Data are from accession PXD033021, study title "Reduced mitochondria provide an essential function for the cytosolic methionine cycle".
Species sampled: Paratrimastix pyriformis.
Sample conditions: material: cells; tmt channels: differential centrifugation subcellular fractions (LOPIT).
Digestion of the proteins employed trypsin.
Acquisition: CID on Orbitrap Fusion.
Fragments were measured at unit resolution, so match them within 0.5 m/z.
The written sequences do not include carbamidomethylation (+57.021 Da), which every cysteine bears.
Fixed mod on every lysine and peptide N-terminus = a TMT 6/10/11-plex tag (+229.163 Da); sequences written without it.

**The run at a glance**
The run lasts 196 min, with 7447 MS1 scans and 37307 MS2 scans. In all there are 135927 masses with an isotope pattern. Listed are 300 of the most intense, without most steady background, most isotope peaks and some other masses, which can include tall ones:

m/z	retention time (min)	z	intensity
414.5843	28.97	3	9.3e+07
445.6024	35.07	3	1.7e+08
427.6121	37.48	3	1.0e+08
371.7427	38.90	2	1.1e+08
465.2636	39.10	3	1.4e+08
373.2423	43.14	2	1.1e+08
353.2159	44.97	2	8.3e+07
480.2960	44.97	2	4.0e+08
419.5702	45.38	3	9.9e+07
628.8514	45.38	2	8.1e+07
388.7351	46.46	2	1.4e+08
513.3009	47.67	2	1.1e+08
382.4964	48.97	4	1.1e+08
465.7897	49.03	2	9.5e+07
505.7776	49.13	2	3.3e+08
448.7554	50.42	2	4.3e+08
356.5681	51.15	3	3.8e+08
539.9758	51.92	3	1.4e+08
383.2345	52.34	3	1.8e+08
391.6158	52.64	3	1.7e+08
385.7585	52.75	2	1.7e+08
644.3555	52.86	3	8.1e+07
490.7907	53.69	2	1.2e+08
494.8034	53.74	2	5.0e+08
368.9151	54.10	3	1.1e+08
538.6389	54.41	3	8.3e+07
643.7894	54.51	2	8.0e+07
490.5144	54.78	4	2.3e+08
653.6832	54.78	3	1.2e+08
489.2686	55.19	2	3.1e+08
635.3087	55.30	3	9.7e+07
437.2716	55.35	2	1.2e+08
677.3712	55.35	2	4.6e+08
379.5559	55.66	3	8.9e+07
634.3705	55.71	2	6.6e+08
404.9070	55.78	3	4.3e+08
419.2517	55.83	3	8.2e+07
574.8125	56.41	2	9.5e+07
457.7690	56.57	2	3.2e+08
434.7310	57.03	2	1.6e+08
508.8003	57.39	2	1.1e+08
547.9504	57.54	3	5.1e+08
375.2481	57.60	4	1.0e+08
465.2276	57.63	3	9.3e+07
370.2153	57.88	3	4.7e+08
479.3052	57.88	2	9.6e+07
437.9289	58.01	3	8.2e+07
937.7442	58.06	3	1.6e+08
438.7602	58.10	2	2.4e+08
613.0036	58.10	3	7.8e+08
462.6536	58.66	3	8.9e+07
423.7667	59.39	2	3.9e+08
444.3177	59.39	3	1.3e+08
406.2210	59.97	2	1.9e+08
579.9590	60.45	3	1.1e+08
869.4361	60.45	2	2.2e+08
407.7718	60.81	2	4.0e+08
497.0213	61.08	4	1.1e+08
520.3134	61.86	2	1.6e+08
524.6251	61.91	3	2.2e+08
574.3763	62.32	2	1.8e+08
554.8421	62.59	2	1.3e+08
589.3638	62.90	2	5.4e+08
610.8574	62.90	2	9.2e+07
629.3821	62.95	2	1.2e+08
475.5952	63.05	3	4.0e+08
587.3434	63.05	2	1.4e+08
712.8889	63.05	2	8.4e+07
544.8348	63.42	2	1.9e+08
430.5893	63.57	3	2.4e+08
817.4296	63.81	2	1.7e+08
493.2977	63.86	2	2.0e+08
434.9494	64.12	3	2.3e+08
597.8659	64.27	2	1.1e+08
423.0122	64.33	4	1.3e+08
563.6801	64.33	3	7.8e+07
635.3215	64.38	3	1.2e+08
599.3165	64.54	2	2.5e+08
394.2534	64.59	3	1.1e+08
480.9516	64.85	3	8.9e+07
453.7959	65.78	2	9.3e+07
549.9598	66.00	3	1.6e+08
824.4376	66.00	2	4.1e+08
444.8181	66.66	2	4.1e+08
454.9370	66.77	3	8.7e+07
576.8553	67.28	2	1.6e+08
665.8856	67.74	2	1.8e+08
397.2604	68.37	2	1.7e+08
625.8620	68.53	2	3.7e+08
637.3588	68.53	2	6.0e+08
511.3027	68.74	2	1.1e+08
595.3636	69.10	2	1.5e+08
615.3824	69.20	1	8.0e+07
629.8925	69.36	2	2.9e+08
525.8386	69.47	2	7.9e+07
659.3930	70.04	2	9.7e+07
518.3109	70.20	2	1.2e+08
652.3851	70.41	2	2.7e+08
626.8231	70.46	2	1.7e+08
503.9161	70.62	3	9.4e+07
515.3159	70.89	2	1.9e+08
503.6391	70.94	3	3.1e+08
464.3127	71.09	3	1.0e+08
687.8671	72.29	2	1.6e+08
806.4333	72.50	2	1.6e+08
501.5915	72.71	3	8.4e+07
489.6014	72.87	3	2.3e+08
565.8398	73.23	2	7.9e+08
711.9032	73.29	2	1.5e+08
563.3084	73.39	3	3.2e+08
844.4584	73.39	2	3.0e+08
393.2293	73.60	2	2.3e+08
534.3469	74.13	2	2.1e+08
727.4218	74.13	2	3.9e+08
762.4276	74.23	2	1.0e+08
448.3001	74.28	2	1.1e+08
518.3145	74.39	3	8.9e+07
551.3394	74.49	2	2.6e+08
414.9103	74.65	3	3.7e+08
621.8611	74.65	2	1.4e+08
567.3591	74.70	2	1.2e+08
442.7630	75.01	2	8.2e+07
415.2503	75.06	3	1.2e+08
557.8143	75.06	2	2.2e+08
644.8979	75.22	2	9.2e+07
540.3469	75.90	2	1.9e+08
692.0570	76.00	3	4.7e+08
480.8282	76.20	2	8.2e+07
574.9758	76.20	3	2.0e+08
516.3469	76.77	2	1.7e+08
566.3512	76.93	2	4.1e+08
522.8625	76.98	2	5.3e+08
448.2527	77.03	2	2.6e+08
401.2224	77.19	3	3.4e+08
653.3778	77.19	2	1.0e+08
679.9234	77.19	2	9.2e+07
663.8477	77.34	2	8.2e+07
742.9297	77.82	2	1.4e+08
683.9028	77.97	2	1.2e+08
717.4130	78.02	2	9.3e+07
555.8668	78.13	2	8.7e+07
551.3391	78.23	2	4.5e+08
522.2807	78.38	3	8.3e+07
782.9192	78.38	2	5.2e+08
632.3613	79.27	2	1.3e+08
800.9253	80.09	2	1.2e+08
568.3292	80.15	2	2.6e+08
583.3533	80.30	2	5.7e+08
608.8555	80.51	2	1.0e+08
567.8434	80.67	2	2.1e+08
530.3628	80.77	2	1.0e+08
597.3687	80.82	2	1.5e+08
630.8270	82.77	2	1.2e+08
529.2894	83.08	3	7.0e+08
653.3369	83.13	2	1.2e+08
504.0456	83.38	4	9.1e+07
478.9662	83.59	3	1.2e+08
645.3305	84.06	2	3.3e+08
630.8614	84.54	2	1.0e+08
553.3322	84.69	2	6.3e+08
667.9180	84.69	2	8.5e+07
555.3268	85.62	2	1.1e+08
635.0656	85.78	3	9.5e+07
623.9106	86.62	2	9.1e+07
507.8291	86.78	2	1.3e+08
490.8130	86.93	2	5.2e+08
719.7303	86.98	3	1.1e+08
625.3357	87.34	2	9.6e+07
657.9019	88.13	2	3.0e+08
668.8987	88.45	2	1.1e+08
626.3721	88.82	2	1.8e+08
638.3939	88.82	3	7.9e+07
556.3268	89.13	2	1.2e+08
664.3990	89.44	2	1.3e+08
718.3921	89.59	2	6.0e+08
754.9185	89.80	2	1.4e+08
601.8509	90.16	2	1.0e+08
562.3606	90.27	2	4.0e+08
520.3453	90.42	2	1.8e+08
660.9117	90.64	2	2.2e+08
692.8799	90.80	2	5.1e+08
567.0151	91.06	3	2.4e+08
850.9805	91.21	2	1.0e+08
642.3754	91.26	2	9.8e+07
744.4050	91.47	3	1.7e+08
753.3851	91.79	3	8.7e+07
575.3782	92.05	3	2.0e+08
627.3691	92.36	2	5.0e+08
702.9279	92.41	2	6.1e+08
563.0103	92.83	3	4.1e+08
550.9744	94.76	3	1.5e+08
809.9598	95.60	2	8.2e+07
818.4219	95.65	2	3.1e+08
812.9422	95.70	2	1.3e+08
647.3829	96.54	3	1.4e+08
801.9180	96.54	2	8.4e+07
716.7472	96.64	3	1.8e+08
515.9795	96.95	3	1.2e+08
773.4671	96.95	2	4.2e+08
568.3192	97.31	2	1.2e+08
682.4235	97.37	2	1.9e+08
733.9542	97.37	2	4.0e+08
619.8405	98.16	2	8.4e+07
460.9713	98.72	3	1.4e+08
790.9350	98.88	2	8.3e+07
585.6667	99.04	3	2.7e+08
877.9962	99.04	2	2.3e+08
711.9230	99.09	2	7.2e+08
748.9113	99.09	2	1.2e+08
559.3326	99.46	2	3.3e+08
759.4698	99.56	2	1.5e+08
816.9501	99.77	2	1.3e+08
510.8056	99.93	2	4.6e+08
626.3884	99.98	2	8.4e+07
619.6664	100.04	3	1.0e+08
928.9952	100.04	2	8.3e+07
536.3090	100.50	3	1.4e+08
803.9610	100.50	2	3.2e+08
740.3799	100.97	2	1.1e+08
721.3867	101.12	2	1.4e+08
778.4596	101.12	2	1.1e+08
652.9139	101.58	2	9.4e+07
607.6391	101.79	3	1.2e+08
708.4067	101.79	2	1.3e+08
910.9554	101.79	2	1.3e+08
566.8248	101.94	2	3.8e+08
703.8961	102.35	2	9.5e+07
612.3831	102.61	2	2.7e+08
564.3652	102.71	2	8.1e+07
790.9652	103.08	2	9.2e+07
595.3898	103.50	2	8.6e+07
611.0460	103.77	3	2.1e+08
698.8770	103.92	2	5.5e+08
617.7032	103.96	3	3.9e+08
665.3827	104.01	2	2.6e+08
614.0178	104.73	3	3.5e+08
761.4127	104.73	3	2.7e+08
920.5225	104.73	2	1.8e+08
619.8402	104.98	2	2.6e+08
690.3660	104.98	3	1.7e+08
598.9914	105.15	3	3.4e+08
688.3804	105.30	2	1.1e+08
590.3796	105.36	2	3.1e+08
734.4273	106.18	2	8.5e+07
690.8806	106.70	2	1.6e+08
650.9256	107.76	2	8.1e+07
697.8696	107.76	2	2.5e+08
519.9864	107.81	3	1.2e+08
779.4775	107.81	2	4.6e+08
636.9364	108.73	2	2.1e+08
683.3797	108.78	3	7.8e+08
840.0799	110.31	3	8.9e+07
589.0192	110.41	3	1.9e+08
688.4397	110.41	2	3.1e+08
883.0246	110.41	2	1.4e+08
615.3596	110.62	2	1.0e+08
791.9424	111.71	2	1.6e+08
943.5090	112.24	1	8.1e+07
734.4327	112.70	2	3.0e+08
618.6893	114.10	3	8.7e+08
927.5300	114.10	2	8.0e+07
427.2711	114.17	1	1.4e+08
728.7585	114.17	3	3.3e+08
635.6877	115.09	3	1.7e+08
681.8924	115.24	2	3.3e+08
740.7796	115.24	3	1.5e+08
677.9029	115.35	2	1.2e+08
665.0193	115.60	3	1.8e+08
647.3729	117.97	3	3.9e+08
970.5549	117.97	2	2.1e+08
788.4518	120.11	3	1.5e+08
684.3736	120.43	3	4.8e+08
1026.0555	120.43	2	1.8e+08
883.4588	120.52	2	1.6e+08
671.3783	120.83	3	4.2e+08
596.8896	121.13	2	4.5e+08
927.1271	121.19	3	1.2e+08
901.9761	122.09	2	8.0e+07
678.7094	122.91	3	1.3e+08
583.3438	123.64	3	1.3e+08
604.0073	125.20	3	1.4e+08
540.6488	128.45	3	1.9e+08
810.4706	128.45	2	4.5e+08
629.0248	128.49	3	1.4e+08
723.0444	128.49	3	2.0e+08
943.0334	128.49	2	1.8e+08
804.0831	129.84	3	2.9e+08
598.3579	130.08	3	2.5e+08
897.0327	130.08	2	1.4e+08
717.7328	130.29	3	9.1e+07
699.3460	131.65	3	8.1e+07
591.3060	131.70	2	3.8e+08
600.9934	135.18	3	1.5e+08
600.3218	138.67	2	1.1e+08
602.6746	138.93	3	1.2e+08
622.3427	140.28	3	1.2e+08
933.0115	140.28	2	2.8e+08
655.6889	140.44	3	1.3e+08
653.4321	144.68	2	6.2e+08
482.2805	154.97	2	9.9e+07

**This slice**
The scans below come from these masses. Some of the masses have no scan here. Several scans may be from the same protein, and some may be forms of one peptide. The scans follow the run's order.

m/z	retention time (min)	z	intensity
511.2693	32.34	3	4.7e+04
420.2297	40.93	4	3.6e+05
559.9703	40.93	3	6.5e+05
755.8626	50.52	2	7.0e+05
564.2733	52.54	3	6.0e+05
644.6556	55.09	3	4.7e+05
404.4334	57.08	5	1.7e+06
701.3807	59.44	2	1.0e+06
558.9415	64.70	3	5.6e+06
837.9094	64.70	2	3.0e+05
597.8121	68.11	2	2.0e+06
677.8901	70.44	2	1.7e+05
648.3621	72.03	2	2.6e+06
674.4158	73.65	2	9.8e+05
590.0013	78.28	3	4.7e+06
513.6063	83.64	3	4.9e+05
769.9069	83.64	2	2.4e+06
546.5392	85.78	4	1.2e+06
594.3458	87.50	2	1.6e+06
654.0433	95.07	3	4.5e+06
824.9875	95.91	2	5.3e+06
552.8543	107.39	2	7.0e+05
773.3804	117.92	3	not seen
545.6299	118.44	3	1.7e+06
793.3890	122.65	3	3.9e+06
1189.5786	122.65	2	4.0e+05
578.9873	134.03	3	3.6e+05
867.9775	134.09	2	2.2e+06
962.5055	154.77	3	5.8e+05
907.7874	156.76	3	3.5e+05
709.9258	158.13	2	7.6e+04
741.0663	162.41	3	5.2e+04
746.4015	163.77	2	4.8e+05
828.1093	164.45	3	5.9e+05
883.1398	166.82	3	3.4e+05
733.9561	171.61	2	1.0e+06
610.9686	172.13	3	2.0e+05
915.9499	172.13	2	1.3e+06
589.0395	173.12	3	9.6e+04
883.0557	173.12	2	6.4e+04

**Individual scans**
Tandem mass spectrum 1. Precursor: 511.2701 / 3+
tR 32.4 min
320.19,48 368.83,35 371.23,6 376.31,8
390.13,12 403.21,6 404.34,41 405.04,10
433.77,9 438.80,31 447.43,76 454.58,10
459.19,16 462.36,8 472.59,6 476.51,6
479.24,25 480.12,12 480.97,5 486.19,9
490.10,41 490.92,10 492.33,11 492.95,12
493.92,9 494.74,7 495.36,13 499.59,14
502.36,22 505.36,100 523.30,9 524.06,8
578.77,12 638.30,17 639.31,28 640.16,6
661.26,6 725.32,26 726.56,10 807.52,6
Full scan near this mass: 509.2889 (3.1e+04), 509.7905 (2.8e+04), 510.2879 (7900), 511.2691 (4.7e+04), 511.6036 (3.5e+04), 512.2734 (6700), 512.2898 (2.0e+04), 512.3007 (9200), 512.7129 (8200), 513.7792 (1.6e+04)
Best hit: none found

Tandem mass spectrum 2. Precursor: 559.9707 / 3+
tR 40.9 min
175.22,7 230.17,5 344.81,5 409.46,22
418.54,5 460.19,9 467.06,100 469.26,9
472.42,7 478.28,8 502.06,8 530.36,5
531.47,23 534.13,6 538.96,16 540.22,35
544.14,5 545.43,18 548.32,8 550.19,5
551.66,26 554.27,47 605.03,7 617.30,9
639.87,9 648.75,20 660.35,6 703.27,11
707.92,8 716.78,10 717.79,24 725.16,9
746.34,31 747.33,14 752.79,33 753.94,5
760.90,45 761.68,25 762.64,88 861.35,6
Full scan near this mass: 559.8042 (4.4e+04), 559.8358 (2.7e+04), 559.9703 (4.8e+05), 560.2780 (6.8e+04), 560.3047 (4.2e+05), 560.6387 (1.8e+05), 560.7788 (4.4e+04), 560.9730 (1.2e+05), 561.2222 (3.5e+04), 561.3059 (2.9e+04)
Best hit: KTEDEFSHAR - firm
Protein: DExH-box ATP-dependent RNA helicase DExH11 (PAPYR_3810, A0ABQ8UNQ2)
Assigned peaks: 175.22: y1, 344.81: b2++, 409.46: b3++, 467.06: b4++, 531.47: b5++, 554.27: p-H2O+++, 605.03: b6++, 617.30: y5, 648.75: b7++, 660.35: a2, 707.92: b8-H2O++, 716.78: b8++, 746.34: y6, 747.33: y6 M+1, 752.79: b9++, 861.35: y7

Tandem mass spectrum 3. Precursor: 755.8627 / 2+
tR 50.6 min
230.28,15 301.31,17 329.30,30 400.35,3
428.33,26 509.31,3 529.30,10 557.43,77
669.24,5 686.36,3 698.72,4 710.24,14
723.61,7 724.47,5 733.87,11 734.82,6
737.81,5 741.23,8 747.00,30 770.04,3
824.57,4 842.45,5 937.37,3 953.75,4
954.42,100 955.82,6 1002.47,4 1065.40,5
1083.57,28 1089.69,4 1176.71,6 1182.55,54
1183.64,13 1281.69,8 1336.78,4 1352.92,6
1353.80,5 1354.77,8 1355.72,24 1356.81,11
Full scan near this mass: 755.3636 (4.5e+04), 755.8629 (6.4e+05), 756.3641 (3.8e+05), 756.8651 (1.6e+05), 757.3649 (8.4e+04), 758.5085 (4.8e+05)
Best hit: VVEPSTCSSCR - firm
Protein: MCM OB domain-containing protein (PAPYR_488, A0ABQ8UVM3)
Assigned peaks: 301.31: a1, 329.30: b1, 400.35: a2, 428.33: b2, 509.31: y4, 529.30: a3, 557.43: b3, 669.24: y5, 723.61: b5-H2O, 747.00: p-H2O++, 824.57: b6-H2O, 842.45: b6, 937.37: y8-NH3, 954.42: y8, 1002.47: b7, 1065.40: y9-H2O, 1083.57: y9, 1089.69: b8, 1176.71: b9, 1182.55: y10, 1183.64: y10 M+1, 1336.78: b10

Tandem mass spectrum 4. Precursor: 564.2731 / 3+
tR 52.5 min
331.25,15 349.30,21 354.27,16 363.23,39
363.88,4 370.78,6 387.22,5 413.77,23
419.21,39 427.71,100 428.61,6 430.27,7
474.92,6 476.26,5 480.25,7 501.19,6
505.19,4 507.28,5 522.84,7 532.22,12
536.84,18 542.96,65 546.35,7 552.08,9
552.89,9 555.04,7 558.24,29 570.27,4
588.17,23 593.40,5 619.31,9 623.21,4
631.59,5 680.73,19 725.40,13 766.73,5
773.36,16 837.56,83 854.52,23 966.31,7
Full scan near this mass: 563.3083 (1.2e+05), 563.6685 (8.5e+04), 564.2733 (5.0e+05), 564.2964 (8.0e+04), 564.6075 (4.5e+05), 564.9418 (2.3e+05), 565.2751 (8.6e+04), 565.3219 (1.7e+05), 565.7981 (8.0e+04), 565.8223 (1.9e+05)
Best hit: AEASHEPFM[+15.9949]DGVR - firm
Protein: Maltase (PAPYR_2976, A0ABQ8UVG1)
Assigned peaks: 331.25: y3, 363.23: b5++, 370.78: y6++, 419.21: y7++, 427.71: b6++, 430.27: b2, 476.26: b7++, 501.19: b3, 552.08: y9++, 570.27: b4-H2O, 588.17: b4, 593.40: y5, 631.59: y11++, 680.73: b10++, 725.40: b5, 837.56: y7, 854.52: b6, 966.31: y8

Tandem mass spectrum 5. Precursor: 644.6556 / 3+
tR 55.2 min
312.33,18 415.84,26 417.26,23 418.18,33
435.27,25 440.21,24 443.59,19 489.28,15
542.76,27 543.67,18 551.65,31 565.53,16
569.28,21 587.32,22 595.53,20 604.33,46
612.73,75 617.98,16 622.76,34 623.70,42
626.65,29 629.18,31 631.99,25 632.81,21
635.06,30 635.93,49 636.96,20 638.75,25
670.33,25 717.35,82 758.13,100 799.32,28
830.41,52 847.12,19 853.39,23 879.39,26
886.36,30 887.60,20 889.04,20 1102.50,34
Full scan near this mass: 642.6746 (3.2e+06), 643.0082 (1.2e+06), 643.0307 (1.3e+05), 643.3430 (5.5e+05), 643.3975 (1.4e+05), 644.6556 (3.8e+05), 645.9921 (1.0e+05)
Best hit: GSTEIISESETEQHR - firm
Protein: Fucosyltransferase (PAPYR_7480, A0ABQ8UEJ2)
Assigned peaks: 415.84: b6++, 440.21: y3, 443.59: y7++ or y11+++, 542.76: y9-H2O++, 551.65: y9++, 569.28: y4, 604.33: b4, 622.76: b10-H2O++, 631.99: b10++, 638.75: p-H2O+++, 670.33: y5, 717.35: b5, 799.32: y6, 830.41: b6, 879.39: b14++, 886.36: y7, 1102.50: y9

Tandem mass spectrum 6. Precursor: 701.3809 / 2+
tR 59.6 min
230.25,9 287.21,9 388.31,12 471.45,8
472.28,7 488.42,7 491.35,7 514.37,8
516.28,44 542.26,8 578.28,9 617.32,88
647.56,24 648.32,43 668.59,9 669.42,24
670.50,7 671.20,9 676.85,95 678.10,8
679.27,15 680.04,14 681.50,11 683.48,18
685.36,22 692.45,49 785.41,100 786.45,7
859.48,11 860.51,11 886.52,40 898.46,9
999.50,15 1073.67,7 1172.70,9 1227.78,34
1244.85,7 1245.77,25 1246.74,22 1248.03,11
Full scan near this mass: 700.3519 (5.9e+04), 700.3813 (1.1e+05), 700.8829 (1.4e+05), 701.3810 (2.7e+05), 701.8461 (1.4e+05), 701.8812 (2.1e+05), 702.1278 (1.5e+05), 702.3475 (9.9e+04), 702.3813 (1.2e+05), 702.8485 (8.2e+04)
Best hit: GTQPGDITVER - firm
Protein: Choline-binding surface protein A (PAPYR_7693, A0ABQ8UF18)
Assigned peaks: 287.21: b1, 388.31: b2, 488.42: a3, 516.28: b3, 617.32: y5, 692.45: p-H2O++, 785.41: b6, 786.45: b6 M+1, 886.52: y8, 898.46: b7, 999.50: b8, 1227.78: b10

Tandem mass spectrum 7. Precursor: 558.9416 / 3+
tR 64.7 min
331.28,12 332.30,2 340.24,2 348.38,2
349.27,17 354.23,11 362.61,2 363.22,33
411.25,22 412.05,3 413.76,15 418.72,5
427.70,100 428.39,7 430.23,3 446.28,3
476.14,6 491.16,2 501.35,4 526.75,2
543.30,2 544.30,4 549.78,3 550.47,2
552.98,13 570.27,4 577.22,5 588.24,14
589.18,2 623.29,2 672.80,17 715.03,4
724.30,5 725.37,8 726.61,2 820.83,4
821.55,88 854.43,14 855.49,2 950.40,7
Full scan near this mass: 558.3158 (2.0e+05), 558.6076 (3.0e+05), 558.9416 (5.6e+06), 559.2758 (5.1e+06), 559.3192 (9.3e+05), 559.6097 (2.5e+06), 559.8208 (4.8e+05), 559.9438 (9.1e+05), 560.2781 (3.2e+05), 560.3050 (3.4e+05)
Against scan 4, this peptide measures about 15.99 Da lighter. Recurring here: scan 4's b2, b3, b5, b6, b6++ and y3. Moved by the same mass, divided by the ion's charge: scan 4's b10++ to 672.80, y5 to 577.22, y7 to 821.55, y7++ to 411.25, y8 to 950.40.
Best hit: AEASHEPFMDGVR - firm
Protein: Maltase (PAPYR_2976, A0ABQ8UVG1)
Assigned peaks: 331.28: y3, 411.25: y7++, 418.72: b6-H2O++, 427.70: b6++, 430.23: b2, 446.28: y4, 501.35: b3, 544.30: y9++, 549.78: b8++, 552.98: p-H2O+++, 570.27: b4-H2O, 577.22: y5, 588.24: b4 or y10++, 623.29: y11++, 672.80: b10++, 724.30: y6, 725.37: b5, 821.55: y7, 854.43: b6, 855.49: b6 M+1, 950.40: y8

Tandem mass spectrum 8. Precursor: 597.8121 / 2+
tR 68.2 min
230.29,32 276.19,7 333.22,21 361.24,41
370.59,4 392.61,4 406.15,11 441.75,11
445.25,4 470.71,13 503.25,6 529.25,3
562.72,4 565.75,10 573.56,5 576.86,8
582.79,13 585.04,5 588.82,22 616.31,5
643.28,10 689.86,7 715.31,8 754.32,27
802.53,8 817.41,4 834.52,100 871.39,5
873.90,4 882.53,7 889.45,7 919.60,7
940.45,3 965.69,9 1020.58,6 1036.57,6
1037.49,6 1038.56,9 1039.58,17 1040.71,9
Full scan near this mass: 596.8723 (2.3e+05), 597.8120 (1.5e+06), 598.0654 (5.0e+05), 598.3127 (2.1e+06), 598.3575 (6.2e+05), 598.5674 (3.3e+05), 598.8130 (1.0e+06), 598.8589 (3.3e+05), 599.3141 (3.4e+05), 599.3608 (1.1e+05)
Best hit: MPASVSSMR - good
Protein: COMM domain-containing protein 5 (PAPYR_156, A0ABQ8UWU2)
Assigned peaks: 333.22: a1, 361.24: b1, 529.25: b3, 588.82: p-H2O++, 616.31: b4, 715.31: b5, 802.53: b6, 817.41: y8-NH3, 834.52: y8, 871.39: b7-H2O, 889.45: b7, 1020.58: b8

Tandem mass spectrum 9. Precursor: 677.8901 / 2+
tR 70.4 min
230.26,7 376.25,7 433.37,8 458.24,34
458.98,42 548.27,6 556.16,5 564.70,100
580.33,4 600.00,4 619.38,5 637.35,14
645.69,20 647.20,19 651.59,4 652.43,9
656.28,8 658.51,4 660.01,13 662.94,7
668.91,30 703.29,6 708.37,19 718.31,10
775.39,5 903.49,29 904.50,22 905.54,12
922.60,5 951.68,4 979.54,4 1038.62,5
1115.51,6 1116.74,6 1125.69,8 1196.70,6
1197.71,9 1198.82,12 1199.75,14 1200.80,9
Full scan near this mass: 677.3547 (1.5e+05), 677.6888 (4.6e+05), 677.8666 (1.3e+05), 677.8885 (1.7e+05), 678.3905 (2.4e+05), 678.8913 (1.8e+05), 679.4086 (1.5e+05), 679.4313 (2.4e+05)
Best hit: SSGSVAGFGK - firm
Protein: Choline-binding surface protein A (PAPYR_7693, A0ABQ8UF18)
Assigned peaks: 548.27: b4, 580.33: y3, 637.35: y4, 647.20: b5, 668.91: p-H2O++, 708.37: y5, 718.31: b6, 775.39: b7, 922.60: b8, 979.54: b9, 1038.62: y9

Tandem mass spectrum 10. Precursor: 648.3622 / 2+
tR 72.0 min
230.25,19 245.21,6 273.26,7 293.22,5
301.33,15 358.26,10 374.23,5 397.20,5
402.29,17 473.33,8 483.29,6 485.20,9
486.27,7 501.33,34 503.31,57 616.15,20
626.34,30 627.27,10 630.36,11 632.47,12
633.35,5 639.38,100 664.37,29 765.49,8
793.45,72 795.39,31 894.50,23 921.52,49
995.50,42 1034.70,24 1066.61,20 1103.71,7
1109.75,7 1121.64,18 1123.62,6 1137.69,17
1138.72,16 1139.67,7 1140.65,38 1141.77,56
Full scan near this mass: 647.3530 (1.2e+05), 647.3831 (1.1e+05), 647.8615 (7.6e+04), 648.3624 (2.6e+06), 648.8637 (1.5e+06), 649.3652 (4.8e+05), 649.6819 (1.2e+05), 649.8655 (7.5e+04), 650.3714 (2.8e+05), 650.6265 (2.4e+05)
Best hit: ATVYEQLSR - firm
Protein: DExH-box ATP-dependent RNA helicase DExH11 (PAPYR_3810, A0ABQ8UNQ2)
Assigned peaks: 245.21: y2-NH3, 273.26: a1, 301.33: b1, 358.26: y3-NH3, 374.23: a2, 402.29: b2, 473.33: a3, 483.29: b3-H2O, 501.33: b3, 503.31: y4, 632.47: y5, 633.35: y5 M+1, 639.38: p-H2O++, 664.37: b4, 765.49: a5, 793.45: b5, 795.39: y6, 894.50: y7, 921.52: b6, 995.50: y8, 1034.70: b7, 1103.71: b8-H2O, 1121.64: b8

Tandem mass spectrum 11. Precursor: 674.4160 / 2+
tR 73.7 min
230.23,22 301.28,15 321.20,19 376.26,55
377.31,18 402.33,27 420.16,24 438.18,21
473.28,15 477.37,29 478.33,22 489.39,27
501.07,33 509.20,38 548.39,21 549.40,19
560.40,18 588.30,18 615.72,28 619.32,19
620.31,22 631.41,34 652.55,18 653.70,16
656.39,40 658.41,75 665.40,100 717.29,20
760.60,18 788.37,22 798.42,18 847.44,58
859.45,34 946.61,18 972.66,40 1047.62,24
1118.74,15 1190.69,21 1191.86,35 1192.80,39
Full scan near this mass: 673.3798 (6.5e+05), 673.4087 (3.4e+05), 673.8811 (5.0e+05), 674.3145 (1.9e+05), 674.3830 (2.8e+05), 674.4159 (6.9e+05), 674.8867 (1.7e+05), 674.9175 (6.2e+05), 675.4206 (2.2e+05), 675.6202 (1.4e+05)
Best hit: ATVSEAALK - firm
Protein: Choline-binding surface protein A (PAPYR_7693, A0ABQ8UF18)
Assigned peaks: 301.28: b1, 376.26: y1, 377.31: y1 M+1, 402.33: b2, 473.28: a3, 489.39: y2, 560.40: y3, 588.30: b4, 631.41: y4, 665.40: p-H2O++, 717.29: b5, 760.60: y5, 788.37: b6, 847.44: y6, 859.45: b7, 946.61: y7, 972.66: b8, 1047.62: y8

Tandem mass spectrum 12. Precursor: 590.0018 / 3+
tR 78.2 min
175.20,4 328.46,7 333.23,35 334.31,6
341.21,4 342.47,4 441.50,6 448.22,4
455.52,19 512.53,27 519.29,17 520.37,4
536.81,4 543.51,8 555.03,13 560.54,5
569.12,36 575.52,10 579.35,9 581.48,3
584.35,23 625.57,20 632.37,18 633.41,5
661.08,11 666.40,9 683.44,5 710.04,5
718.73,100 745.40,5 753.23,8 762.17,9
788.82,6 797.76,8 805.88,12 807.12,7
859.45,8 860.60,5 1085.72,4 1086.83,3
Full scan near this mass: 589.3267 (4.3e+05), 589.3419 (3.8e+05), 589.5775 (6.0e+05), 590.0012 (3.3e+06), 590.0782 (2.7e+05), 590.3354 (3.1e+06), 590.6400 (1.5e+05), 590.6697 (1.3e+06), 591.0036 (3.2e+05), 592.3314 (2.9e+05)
Best hit: RPTVPENLLADSAR - firm
Protein: EGF-like domain-containing protein (PAPYR_3801, A0ABQ8ULK1)
Assigned peaks: 175.20: y1, 333.23: y3, 342.47: b4++, 448.22: y4, 455.52: b6++, 512.53: b7++, 519.29: y5, 520.37: y5 M+1, 543.51: y10++, 569.12: b8++, 584.35: b3, 625.57: b9++, 632.37: y6, 633.41: y6 M+1, 661.08: b10++, 666.40: b4-NH3, 683.44: b4, 718.73: b11++, 745.40: y7, 753.23: b12-H2O++, 762.17: b12++, 797.76: b13++, 859.45: y8, 860.60: y8 M+1, 1085.72: y10, 1086.83: y10 M+1

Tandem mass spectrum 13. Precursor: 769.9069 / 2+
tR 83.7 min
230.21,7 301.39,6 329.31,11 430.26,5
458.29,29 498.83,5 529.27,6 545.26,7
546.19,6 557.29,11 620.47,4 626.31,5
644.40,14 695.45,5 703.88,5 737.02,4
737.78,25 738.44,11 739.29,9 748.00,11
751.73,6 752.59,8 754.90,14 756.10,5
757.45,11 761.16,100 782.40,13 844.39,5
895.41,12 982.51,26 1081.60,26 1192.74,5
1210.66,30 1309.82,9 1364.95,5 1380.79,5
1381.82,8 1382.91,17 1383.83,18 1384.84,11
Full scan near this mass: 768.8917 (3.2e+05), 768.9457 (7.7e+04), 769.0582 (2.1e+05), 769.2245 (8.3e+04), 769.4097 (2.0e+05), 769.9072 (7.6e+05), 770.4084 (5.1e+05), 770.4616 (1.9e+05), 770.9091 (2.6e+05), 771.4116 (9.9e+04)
Best hit: VEVSLSTSSMNR - firm
Protein: COMM domain-containing protein 5 (PAPYR_156, A0ABQ8UWU2)
Assigned peaks: 301.39: a1, 329.31: b1, 430.26: a2, 458.29: b2, 529.27: a3, 557.29: b3, 626.31: b4-H2O, 644.40: b4, 695.45: y6, 757.45: b5, 761.16: p-H2O++, 782.40: y7, 844.39: b6, 895.41: y8, 982.51: y9, 1081.60: y10, 1210.66: y11

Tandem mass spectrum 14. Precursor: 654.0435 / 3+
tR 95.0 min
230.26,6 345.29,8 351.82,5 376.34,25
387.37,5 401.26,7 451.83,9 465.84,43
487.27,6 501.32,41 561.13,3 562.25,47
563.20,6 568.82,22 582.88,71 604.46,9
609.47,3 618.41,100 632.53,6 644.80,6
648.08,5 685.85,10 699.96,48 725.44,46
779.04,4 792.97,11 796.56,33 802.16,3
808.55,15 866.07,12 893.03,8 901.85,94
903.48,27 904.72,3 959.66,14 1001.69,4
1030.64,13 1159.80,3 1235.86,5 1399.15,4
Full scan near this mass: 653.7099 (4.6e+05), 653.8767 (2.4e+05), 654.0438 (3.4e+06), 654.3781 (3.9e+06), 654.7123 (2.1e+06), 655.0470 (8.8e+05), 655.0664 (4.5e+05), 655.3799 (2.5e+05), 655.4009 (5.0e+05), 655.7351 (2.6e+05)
Best hit: DKVEAYAYWK - firm
Protein: EGF-like domain-containing protein (PAPYR_3801, A0ABQ8ULK1)
Assigned peaks: 345.29: b1, 351.82: b2++, 376.34: y1, 401.26: b3++, 465.84: b4++, 501.32: b5++, 562.25: y2, 563.20: y2 M+1, 582.88: b6++, 609.47: b7-H2O++, 618.41: b7++, 648.08: p-H2O+++, 699.96: b8++, 725.44: y3, 792.97: b9++, 796.56: y4, 808.55: y9++, 959.66: y5, 1001.69: b5, 1030.64: y6, 1159.80: y7, 1235.86: b7

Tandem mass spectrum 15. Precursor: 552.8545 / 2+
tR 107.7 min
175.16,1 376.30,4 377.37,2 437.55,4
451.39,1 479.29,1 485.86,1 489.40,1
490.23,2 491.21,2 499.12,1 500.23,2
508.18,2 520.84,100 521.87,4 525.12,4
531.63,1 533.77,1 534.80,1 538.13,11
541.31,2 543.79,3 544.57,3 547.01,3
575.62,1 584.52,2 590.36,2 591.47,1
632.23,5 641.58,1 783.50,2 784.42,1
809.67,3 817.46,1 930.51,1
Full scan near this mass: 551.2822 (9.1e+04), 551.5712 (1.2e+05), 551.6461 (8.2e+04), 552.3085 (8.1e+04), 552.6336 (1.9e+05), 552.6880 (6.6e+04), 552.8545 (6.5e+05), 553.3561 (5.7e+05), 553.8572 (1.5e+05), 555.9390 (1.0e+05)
Best hit: M[+15.9949]ILTLLR - fair / M[+15.9949]LLTLIR - speculative
The sequence fits with Ile and with Leu.
Protein: DExH-box ATP-dependent RNA helicase DExH11 (PAPYR_3810, A0ABQ8UNQ2)
Assigned peaks for the leading candidate: 543.79: p-H2O++

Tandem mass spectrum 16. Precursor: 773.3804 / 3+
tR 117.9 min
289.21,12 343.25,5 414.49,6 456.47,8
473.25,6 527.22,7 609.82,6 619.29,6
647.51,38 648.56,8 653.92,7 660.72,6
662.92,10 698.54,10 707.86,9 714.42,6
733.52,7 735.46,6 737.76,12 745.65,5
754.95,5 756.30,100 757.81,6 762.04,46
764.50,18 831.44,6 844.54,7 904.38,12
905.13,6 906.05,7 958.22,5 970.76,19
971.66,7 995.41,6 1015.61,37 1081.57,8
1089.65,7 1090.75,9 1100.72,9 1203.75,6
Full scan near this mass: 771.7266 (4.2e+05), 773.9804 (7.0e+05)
Best hit: ELMGLMPVHSYGPCLN[+0.9840]NR - fair
Protein: Fucosyltransferase (PAPYR_7480, A0ABQ8UEJ2), if the peptide is right
Assigned peaks: 289.21: y2, 609.82: y10++, 662.92: b10++, 707.86: y12++, 735.46: b11-H2O++, 756.30: y6-H2O, 831.44: y7, 958.22: b15++, 1015.61: b16++, 1081.57: y9, 1100.72: b8

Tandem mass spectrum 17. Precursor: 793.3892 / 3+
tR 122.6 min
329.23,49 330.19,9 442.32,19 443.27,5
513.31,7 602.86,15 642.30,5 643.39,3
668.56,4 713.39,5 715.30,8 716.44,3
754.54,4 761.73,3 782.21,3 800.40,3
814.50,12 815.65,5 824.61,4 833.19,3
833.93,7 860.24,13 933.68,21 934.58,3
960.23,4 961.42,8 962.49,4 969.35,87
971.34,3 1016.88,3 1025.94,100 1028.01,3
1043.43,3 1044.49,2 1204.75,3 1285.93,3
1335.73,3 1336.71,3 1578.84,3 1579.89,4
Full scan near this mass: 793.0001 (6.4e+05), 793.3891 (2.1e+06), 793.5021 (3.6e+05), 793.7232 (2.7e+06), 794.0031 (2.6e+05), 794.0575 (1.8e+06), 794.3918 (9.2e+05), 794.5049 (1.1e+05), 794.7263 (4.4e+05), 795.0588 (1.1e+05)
Best hit: AGDEIVFNEMGDASAEALPGR - firm
Protein: DnaJ shv (PAPYR_5254, A0ABQ8UJH6)
Assigned peaks: 329.23: y3, 442.32: y4, 443.27: y4 M+1, 513.31: y5, 602.86: b9++, 642.30: y6, 668.56: b10++, 713.39: y7, 715.30: b5, 716.44: b5 M+1, 754.54: b12++, 800.40: y8, 814.50: b6, 815.65: b6 M+1, 860.24: b15-H2O++, 933.68: b16++, 961.42: b7, 962.49: b7 M+1, 969.35: b17++, 1025.94: b18++, 1043.43: y11, 1044.49: y11 M+1, 1204.75: b9, 1335.73: b10, 1336.71: b10 M+1, 1578.84: b13, 1579.89: b13 M+1

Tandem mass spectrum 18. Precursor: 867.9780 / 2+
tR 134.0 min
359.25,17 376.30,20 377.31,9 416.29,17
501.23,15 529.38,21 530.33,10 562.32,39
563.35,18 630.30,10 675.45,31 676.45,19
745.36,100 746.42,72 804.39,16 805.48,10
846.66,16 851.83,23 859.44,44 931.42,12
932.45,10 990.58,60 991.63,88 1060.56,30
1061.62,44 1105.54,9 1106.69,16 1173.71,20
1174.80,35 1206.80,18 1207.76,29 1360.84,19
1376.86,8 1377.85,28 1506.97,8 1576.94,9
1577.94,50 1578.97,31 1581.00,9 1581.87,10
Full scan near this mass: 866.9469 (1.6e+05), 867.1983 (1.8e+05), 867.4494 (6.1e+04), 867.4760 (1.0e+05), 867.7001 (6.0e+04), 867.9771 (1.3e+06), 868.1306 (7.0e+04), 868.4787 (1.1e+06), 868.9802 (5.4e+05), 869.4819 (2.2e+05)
Best hit: EGITDWEIWK - firm
Protein: Thioredoxin domain-containing protein (PAPYR_4644, A0ABQ8UM47)
Assigned peaks: 359.25: b1, 376.30: y1, 416.29: b2, 501.23: a3, 529.38: b3, 562.32: y2, 563.35: y2 M+1, 630.30: b4, 675.45: y3, 745.36: b5, 804.39: y4, 805.48: y4 M+1, 859.44: p-H2O++, 931.42: b6, 990.58: y5, 1060.56: b7, 1105.54: y6, 1173.71: b8, 1206.80: y7, 1376.86: y9

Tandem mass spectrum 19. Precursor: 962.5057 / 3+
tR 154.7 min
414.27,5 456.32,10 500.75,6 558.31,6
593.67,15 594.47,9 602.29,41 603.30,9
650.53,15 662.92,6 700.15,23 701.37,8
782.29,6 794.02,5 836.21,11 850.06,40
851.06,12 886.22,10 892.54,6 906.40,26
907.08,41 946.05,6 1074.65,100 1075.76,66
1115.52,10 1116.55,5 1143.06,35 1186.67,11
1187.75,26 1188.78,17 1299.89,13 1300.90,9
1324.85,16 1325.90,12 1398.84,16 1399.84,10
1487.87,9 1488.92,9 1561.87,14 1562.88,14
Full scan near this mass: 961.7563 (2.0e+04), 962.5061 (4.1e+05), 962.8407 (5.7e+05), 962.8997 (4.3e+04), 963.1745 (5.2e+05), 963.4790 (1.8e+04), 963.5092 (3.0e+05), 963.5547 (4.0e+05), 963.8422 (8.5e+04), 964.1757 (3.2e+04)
Best hit: GSLDPTEADAIVYHLPNFSGLLGGGR - good
Protein: Fucosyltransferase (PAPYR_7480, A0ABQ8UEJ2)
Assigned peaks: 500.75: b8++, 558.31: b9++, 602.29: b4, 603.30: b4 M+1, 650.53: b11++, 662.92: y13++, 700.15: b12++, 794.02: y15++, 850.06: b14++, 886.22: y17++, 906.40: b15++, 946.05: b16-H2O++, 1074.65: y11, 1075.76: y11 M+1, 1115.52: b9, 1116.55: b9 M+1, 1143.06: y22++, 1186.67: b10, 1187.75: y12, 1188.78: y12 M+1, 1324.85: y13, 1325.90: y13 M+1, 1398.84: b12, 1399.84: b12 M+1, 1487.87: y14, 1488.92: y14 M+1, 1561.87: b13, 1562.88: b13 M+1

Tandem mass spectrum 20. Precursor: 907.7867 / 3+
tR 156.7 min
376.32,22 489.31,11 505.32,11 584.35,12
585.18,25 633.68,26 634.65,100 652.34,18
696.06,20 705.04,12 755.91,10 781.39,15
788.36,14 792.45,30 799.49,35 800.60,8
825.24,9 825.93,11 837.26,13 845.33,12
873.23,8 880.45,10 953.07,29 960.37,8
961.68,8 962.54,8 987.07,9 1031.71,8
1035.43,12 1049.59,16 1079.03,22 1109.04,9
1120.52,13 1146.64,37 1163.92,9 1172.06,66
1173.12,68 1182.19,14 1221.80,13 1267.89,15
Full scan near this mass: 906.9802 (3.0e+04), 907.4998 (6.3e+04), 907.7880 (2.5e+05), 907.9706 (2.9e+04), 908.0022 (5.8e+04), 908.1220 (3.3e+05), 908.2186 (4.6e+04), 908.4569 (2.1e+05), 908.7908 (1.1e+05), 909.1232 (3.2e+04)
Best hit: SNSDLVDWPDATAASYFFEK - firm
Protein: Choline-binding surface protein A (PAPYR_7693, A0ABQ8UF18)
Assigned peaks: 376.32: y1, 505.32: y2, 652.34: y3, 781.39: y4-H2O, 788.36: y12++, 792.45: b13-H2O++, 799.49: y4, 800.60: y4 M+1, 837.26: b14++, 845.33: b6, 873.23: y13-NH3++, 880.45: b15++, 953.07: b16-H2O++, 960.37: b7, 1035.43: b17++, 1049.59: y6, 1109.04: b18++, 1120.52: y7, 1146.64: b8, 1173.12: b19++

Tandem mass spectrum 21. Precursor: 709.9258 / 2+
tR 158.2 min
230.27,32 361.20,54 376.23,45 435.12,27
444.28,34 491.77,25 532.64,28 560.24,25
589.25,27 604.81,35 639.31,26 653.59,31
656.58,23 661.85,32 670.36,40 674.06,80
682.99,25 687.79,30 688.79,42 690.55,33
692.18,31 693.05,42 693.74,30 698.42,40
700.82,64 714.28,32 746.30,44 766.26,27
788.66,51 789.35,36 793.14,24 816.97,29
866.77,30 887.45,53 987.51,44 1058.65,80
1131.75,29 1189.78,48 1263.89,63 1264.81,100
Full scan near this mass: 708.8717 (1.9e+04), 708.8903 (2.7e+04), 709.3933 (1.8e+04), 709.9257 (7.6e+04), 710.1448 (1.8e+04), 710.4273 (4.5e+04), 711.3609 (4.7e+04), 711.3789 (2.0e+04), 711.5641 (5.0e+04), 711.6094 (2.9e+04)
Best hit: MAQLLTLMLR - firm
Protein: DEAD-box ATP-dependent RNA helicase 36 (PAPYR_1200, A0ABQ8UUC5)
Assigned peaks: 361.20: b1, 560.24: b3, 700.82: p-H2O++, 746.30: y6, 887.45: b6, 987.51: y8, 1058.65: y9, 1131.75: b8

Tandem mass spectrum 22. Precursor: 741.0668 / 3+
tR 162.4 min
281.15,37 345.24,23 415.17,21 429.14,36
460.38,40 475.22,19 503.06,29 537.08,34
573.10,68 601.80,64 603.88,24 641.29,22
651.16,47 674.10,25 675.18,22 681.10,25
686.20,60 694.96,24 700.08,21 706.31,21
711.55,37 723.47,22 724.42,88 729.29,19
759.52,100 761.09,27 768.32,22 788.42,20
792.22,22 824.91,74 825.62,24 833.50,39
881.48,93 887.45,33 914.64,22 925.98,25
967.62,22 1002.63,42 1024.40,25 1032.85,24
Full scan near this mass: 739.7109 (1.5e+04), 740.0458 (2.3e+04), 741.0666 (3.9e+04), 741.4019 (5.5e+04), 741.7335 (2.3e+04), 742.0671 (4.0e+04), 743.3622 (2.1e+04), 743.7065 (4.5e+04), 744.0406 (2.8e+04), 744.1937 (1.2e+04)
Best hit: NANCLSIAEVSFLLDGIR - good
Protein: DNA-directed RNA polymerase II subunit RPB4 (PAPYR_4436, A0ABQ8UMJ1)
Assigned peaks: 345.24: y3, 415.17: b2, 460.38: y4, 573.10: y5, 601.80: b9++, 651.16: b10++, 686.20: y6 or b11-H2O++, 694.96: b11++, 759.52: b12-H2O++, 768.32: b12++, 824.91: b13++, 833.50: y7, 881.48: b14++, 967.62: b16++, 1002.63: b7, 1024.40: b17++

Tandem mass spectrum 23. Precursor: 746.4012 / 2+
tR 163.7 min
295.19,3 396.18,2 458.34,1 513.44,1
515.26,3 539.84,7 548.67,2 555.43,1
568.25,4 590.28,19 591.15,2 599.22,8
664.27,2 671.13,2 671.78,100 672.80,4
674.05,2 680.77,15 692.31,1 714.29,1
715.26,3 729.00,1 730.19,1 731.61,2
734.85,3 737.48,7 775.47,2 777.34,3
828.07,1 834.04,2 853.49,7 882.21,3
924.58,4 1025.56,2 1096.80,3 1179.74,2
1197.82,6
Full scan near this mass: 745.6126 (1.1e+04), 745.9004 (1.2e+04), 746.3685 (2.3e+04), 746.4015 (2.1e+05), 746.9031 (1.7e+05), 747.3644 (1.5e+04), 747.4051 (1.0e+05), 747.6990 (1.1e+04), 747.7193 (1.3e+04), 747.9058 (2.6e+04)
Best hit: EYAALFTATYL - good
Protein: COMM domain-containing protein 5 (PAPYR_156, A0ABQ8UWU2)
Assigned peaks: 295.19: y2, 396.18: y3, 568.25: y5, 664.27: b4, 715.26: y6, 737.48: p-H2O++, 777.34: b5, 924.58: b6, 1025.56: b7, 1096.80: b8, 1179.74: b9-H2O, 1197.82: b9

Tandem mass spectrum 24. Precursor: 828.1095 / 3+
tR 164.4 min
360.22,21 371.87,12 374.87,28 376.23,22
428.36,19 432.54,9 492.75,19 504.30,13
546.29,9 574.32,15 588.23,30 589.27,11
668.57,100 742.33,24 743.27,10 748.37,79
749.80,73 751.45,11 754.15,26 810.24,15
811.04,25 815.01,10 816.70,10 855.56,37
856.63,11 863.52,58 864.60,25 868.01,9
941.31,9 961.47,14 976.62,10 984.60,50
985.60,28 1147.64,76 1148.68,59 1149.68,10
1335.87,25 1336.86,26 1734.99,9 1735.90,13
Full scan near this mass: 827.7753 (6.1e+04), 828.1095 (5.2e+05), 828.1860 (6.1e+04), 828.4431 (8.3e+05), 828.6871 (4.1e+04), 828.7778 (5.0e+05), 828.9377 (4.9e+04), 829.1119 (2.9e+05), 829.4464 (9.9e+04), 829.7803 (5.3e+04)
Best hit: VPNMAIEYPFDLDPFQK - firm
Protein: DExH-box ATP-dependent RNA helicase DExH11 (PAPYR_3810, A0ABQ8UNQ2)
Assigned peaks: 371.87: b5++, 374.87: y4++, 376.23: y1, 428.36: b6++, 432.54: y5++, 504.30: y2, 546.29: y7++, 574.32: b8++, 668.57: y9++, 742.33: b5, 743.27: b5 M+1, 748.37: y4, 749.80: y10++, 754.15: b11++, 855.56: b6, 856.63: b6 M+1, 863.52: y5, 864.60: y5 M+1, 868.01: b13++, 976.62: y6, 984.60: b7, 985.60: b7 M+1, 1147.64: b8, 1148.68: b8 M+1, 1335.87: y9, 1336.86: y9 M+1, 1734.99: b13

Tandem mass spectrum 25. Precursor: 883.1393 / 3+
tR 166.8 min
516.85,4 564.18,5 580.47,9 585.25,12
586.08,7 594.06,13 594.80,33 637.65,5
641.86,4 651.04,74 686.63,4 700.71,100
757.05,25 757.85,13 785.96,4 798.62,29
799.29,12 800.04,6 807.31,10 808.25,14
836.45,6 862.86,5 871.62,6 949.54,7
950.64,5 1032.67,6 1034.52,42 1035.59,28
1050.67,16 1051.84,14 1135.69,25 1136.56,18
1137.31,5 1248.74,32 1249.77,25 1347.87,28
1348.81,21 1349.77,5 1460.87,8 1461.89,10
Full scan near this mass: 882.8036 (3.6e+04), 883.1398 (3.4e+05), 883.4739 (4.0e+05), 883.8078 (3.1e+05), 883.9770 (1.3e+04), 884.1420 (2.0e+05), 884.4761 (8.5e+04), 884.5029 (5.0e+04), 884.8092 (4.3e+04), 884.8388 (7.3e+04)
Best hit: FMTNLLTHLVITPEEDELFR - firm
Protein: Rho GTPase activation protein (PAPYR_9731, A0ABQ8UBS4)
Assigned peaks: 594.80: b8++, 651.04: b9++, 700.71: b10++, 757.05: b11++, 798.62: b12-H2O++, 807.31: b12++, 836.45: b5, 949.54: b6, 950.64: b6 M+1, 1032.67: b7-H2O, 1034.52: y8, 1035.59: y8 M+1, 1050.67: b7, 1051.84: b7 M+1, 1135.69: y9, 1136.56: y9 M+1, 1248.74: y10, 1249.77: y10 M+1, 1347.87: y11, 1348.81: y11 M+1, 1460.87: y12

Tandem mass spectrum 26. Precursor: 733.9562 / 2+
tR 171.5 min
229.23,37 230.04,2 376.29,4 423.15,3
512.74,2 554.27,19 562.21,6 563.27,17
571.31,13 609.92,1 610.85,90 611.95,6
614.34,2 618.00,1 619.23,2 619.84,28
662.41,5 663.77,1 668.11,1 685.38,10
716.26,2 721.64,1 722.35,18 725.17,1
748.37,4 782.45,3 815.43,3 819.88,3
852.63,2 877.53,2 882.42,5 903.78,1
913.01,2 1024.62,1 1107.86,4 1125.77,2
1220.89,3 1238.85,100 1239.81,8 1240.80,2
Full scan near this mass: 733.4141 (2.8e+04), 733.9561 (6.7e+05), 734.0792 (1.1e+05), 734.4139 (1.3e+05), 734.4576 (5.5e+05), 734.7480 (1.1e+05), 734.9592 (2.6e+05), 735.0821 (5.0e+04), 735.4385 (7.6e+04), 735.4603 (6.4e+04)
Best hit: VTLAAPLETLPL - firm
Protein: Maltase (PAPYR_2976, A0ABQ8UVG1)
Assigned peaks: 229.23: y2, 554.27: y5-H2O, 685.38: y6 or b5, 877.53: b7-H2O, 1024.62: b8, 1107.86: b9-H2O, 1125.77: b9, 1220.89: b10-H2O, 1238.85: b10, 1239.81: b10 M+1

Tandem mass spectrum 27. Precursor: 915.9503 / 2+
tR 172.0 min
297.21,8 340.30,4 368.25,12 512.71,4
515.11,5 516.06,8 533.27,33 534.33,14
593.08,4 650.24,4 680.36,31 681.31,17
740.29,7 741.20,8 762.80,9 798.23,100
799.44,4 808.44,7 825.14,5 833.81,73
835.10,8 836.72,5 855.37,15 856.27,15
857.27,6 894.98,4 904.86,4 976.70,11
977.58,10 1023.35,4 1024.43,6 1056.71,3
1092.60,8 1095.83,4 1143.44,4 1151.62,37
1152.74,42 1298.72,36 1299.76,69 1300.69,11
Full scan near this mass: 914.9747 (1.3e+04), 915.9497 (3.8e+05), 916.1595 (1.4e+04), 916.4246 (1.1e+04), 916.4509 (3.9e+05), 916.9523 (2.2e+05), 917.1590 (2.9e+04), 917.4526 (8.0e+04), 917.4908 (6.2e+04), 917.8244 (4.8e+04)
Best hit: DFTFDPAQFPQAAF - good
Protein: Maltase (PAPYR_2976, A0ABQ8UVG1)
Assigned peaks: 533.27: y5, 534.33: y5 M+1, 680.36: y6, 681.31: y6 M+1, 740.29: b4, 808.44: y7, 855.37: b5, 976.70: y9, 1151.62: b8, 1298.72: b9

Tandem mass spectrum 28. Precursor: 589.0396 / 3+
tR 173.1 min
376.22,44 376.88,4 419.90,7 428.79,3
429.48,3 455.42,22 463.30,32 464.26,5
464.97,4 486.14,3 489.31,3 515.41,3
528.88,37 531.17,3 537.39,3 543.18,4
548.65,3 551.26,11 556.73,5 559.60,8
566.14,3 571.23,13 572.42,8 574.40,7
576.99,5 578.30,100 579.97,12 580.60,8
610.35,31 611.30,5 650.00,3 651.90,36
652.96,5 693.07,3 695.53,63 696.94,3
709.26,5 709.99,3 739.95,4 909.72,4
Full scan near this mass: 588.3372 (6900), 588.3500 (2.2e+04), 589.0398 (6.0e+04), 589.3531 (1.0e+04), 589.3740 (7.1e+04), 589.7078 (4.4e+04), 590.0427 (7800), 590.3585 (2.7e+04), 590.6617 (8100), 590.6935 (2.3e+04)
Best hit: SLLPVVAFVFSK - firm
Protein: DExH-box ATP-dependent RNA helicase DExH11 (PAPYR_3810, A0ABQ8UNQ2)
Assigned peaks: 376.22: y1, 455.42: b7++ or y6-H2O++, 463.30: y2, 515.41: a3, 528.88: b8++, 578.30: b9++, 610.35: y3, 611.30: y3 M+1, 651.90: b10++, 695.53: b11++

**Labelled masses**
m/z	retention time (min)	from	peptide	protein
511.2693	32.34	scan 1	not assigned	-
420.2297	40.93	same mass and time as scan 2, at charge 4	KTEDEFSHAR	DExH-box ATP-dependent RNA helicase DExH11 (A0ABQ8UNQ2)
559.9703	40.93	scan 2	KTEDEFSHAR	DExH-box ATP-dependent RNA helicase DExH11 (A0ABQ8UNQ2)
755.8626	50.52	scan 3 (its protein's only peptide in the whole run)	VVEPSTCSSCR	MCM OB domain-containing protein (A0ABQ8UVM3) (rests on one peptide)
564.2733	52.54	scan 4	AEASHEPFM[+15.9949]DGVR	Maltase (A0ABQ8UVG1)
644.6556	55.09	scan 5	GSTEIISESETEQHR	Fucosyltransferase (A0ABQ8UEJ2)
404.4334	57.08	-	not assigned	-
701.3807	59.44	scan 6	GTQPGDITVER	Choline-binding surface protein A (A0ABQ8UF18)
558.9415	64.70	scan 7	AEASHEPFMDGVR	Maltase (A0ABQ8UVG1)
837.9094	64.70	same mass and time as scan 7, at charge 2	AEASHEPFMDGVR	Maltase (A0ABQ8UVG1)
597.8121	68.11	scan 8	MPASVSSMR	COMM domain-containing protein 5 (A0ABQ8UWU2)
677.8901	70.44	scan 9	SSGSVAGFGK	Choline-binding surface protein A (A0ABQ8UF18)
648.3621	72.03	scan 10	ATVYEQLSR	DExH-box ATP-dependent RNA helicase DExH11 (A0ABQ8UNQ2)
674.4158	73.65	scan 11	ATVSEAALK	Choline-binding surface protein A (A0ABQ8UF18)
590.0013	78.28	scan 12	RPTVPENLLADSAR	EGF-like domain-containing protein (A0ABQ8ULK1)
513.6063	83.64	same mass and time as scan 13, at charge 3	VEVSLSTSSMNR	COMM domain-containing protein 5 (A0ABQ8UWU2)
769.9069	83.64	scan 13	VEVSLSTSSMNR	COMM domain-containing protein 5 (A0ABQ8UWU2)
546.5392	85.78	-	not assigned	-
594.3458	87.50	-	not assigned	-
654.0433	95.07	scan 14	DKVEAYAYWK	EGF-like domain-containing protein (A0ABQ8ULK1)
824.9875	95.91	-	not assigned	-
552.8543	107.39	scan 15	M[+15.9949]ILTLLR (I or L uncertain)	DExH-box ATP-dependent RNA helicase DExH11 (A0ABQ8UNQ2)
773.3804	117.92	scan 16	ELMGLMPVHSYGPCLN[+0.9840]NR (uncertain)	Fucosyltransferase (A0ABQ8UEJ2), if the peptide is right
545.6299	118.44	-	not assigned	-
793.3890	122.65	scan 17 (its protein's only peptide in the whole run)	AGDEIVFNEMGDASAEALPGR	DnaJ shv (A0ABQ8UJH6) (rests on one peptide)
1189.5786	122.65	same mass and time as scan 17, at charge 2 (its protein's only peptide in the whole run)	AGDEIVFNEMGDASAEALPGR	DnaJ shv (A0ABQ8UJH6) (rests on one peptide)
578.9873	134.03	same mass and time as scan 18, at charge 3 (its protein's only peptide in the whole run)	EGITDWEIWK	Thioredoxin domain-containing protein (A0ABQ8UM47) (rests on one peptide)
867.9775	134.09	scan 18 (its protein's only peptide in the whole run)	EGITDWEIWK	Thioredoxin domain-containing protein (A0ABQ8UM47) (rests on one peptide)
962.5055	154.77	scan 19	GSLDPTEADAIVYHLPNFSGLLGGGR	Fucosyltransferase (A0ABQ8UEJ2)
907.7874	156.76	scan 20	SNSDLVDWPDATAASYFFEK	Choline-binding surface protein A (A0ABQ8UF18)
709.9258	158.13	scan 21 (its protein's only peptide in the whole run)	MAQLLTLMLR	DEAD-box ATP-dependent RNA helicase 36 (A0ABQ8UUC5) (rests on one peptide)
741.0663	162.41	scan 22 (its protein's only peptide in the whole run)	NANCLSIAEVSFLLDGIR	DNA-directed RNA polymerase II subunit RPB4 (A0ABQ8UMJ1) (rests on one peptide)
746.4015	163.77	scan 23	EYAALFTATYL	COMM domain-containing protein 5 (A0ABQ8UWU2)
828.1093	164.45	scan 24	VPNMAIEYPFDLDPFQK	DExH-box ATP-dependent RNA helicase DExH11 (A0ABQ8UNQ2)
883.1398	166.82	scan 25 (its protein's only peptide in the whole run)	FMTNLLTHLVITPEEDELFR	Rho GTPase activation protein (A0ABQ8UBS4) (rests on one peptide)
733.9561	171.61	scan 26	VTLAAPLETLPL	Maltase (A0ABQ8UVG1)
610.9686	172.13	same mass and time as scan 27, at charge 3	DFTFDPAQFPQAAF	Maltase (A0ABQ8UVG1)
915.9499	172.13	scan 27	DFTFDPAQFPQAAF	Maltase (A0ABQ8UVG1)
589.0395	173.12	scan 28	SLLPVVAFVFSK	DExH-box ATP-dependent RNA helicase DExH11 (A0ABQ8UNQ2)
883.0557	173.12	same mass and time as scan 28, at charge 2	SLLPVVAFVFSK	DExH-box ATP-dependent RNA helicase DExH11 (A0ABQ8UNQ2)

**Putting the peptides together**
- Scans 2, 10, 15, 24 and 28: 5 peptides of DExH-box ATP-dependent RNA helicase DExH11 (PAPYR_3810, A0ABQ8UNQ2). These scans cover residues 144-153, 486-502, 719-730, 897-903 and 1167-1175 of its 1512 residues.
- Scans 4, 7, 26 and 27: 3 peptides of Maltase (PAPYR_2976, A0ABQ8UVG1). These scans cover residues 313-326, 350-362 and 705-716 of its 926 residues.
- Scans 5 and 19: 2 peptides of Fucosyltransferase (PAPYR_7480, A0ABQ8UEJ2). These scans cover residues 61-75 and 287-312 of its 532 residues. Scan 16 may belong here too.
- Scans 6, 9, 11 and 20: 4 peptides of Choline-binding surface protein A (PAPYR_7693, A0ABQ8UF18). These scans cover residues 14-24, 704-713, 807-815 and 822-841 of its 1078 residues.
- Scans 8, 13 and 23: 3 peptides of COMM domain-containing protein 5 (PAPYR_156, A0ABQ8UWU2). These scans cover residues 73-83, 150-158 and 161-172 of its 226 residues.
- Scans 12 and 14: 2 peptides of EGF-like domain-containing protein (PAPYR_3801, A0ABQ8ULK1). These scans cover residues 107-120 and 325-334 of its 472 residues.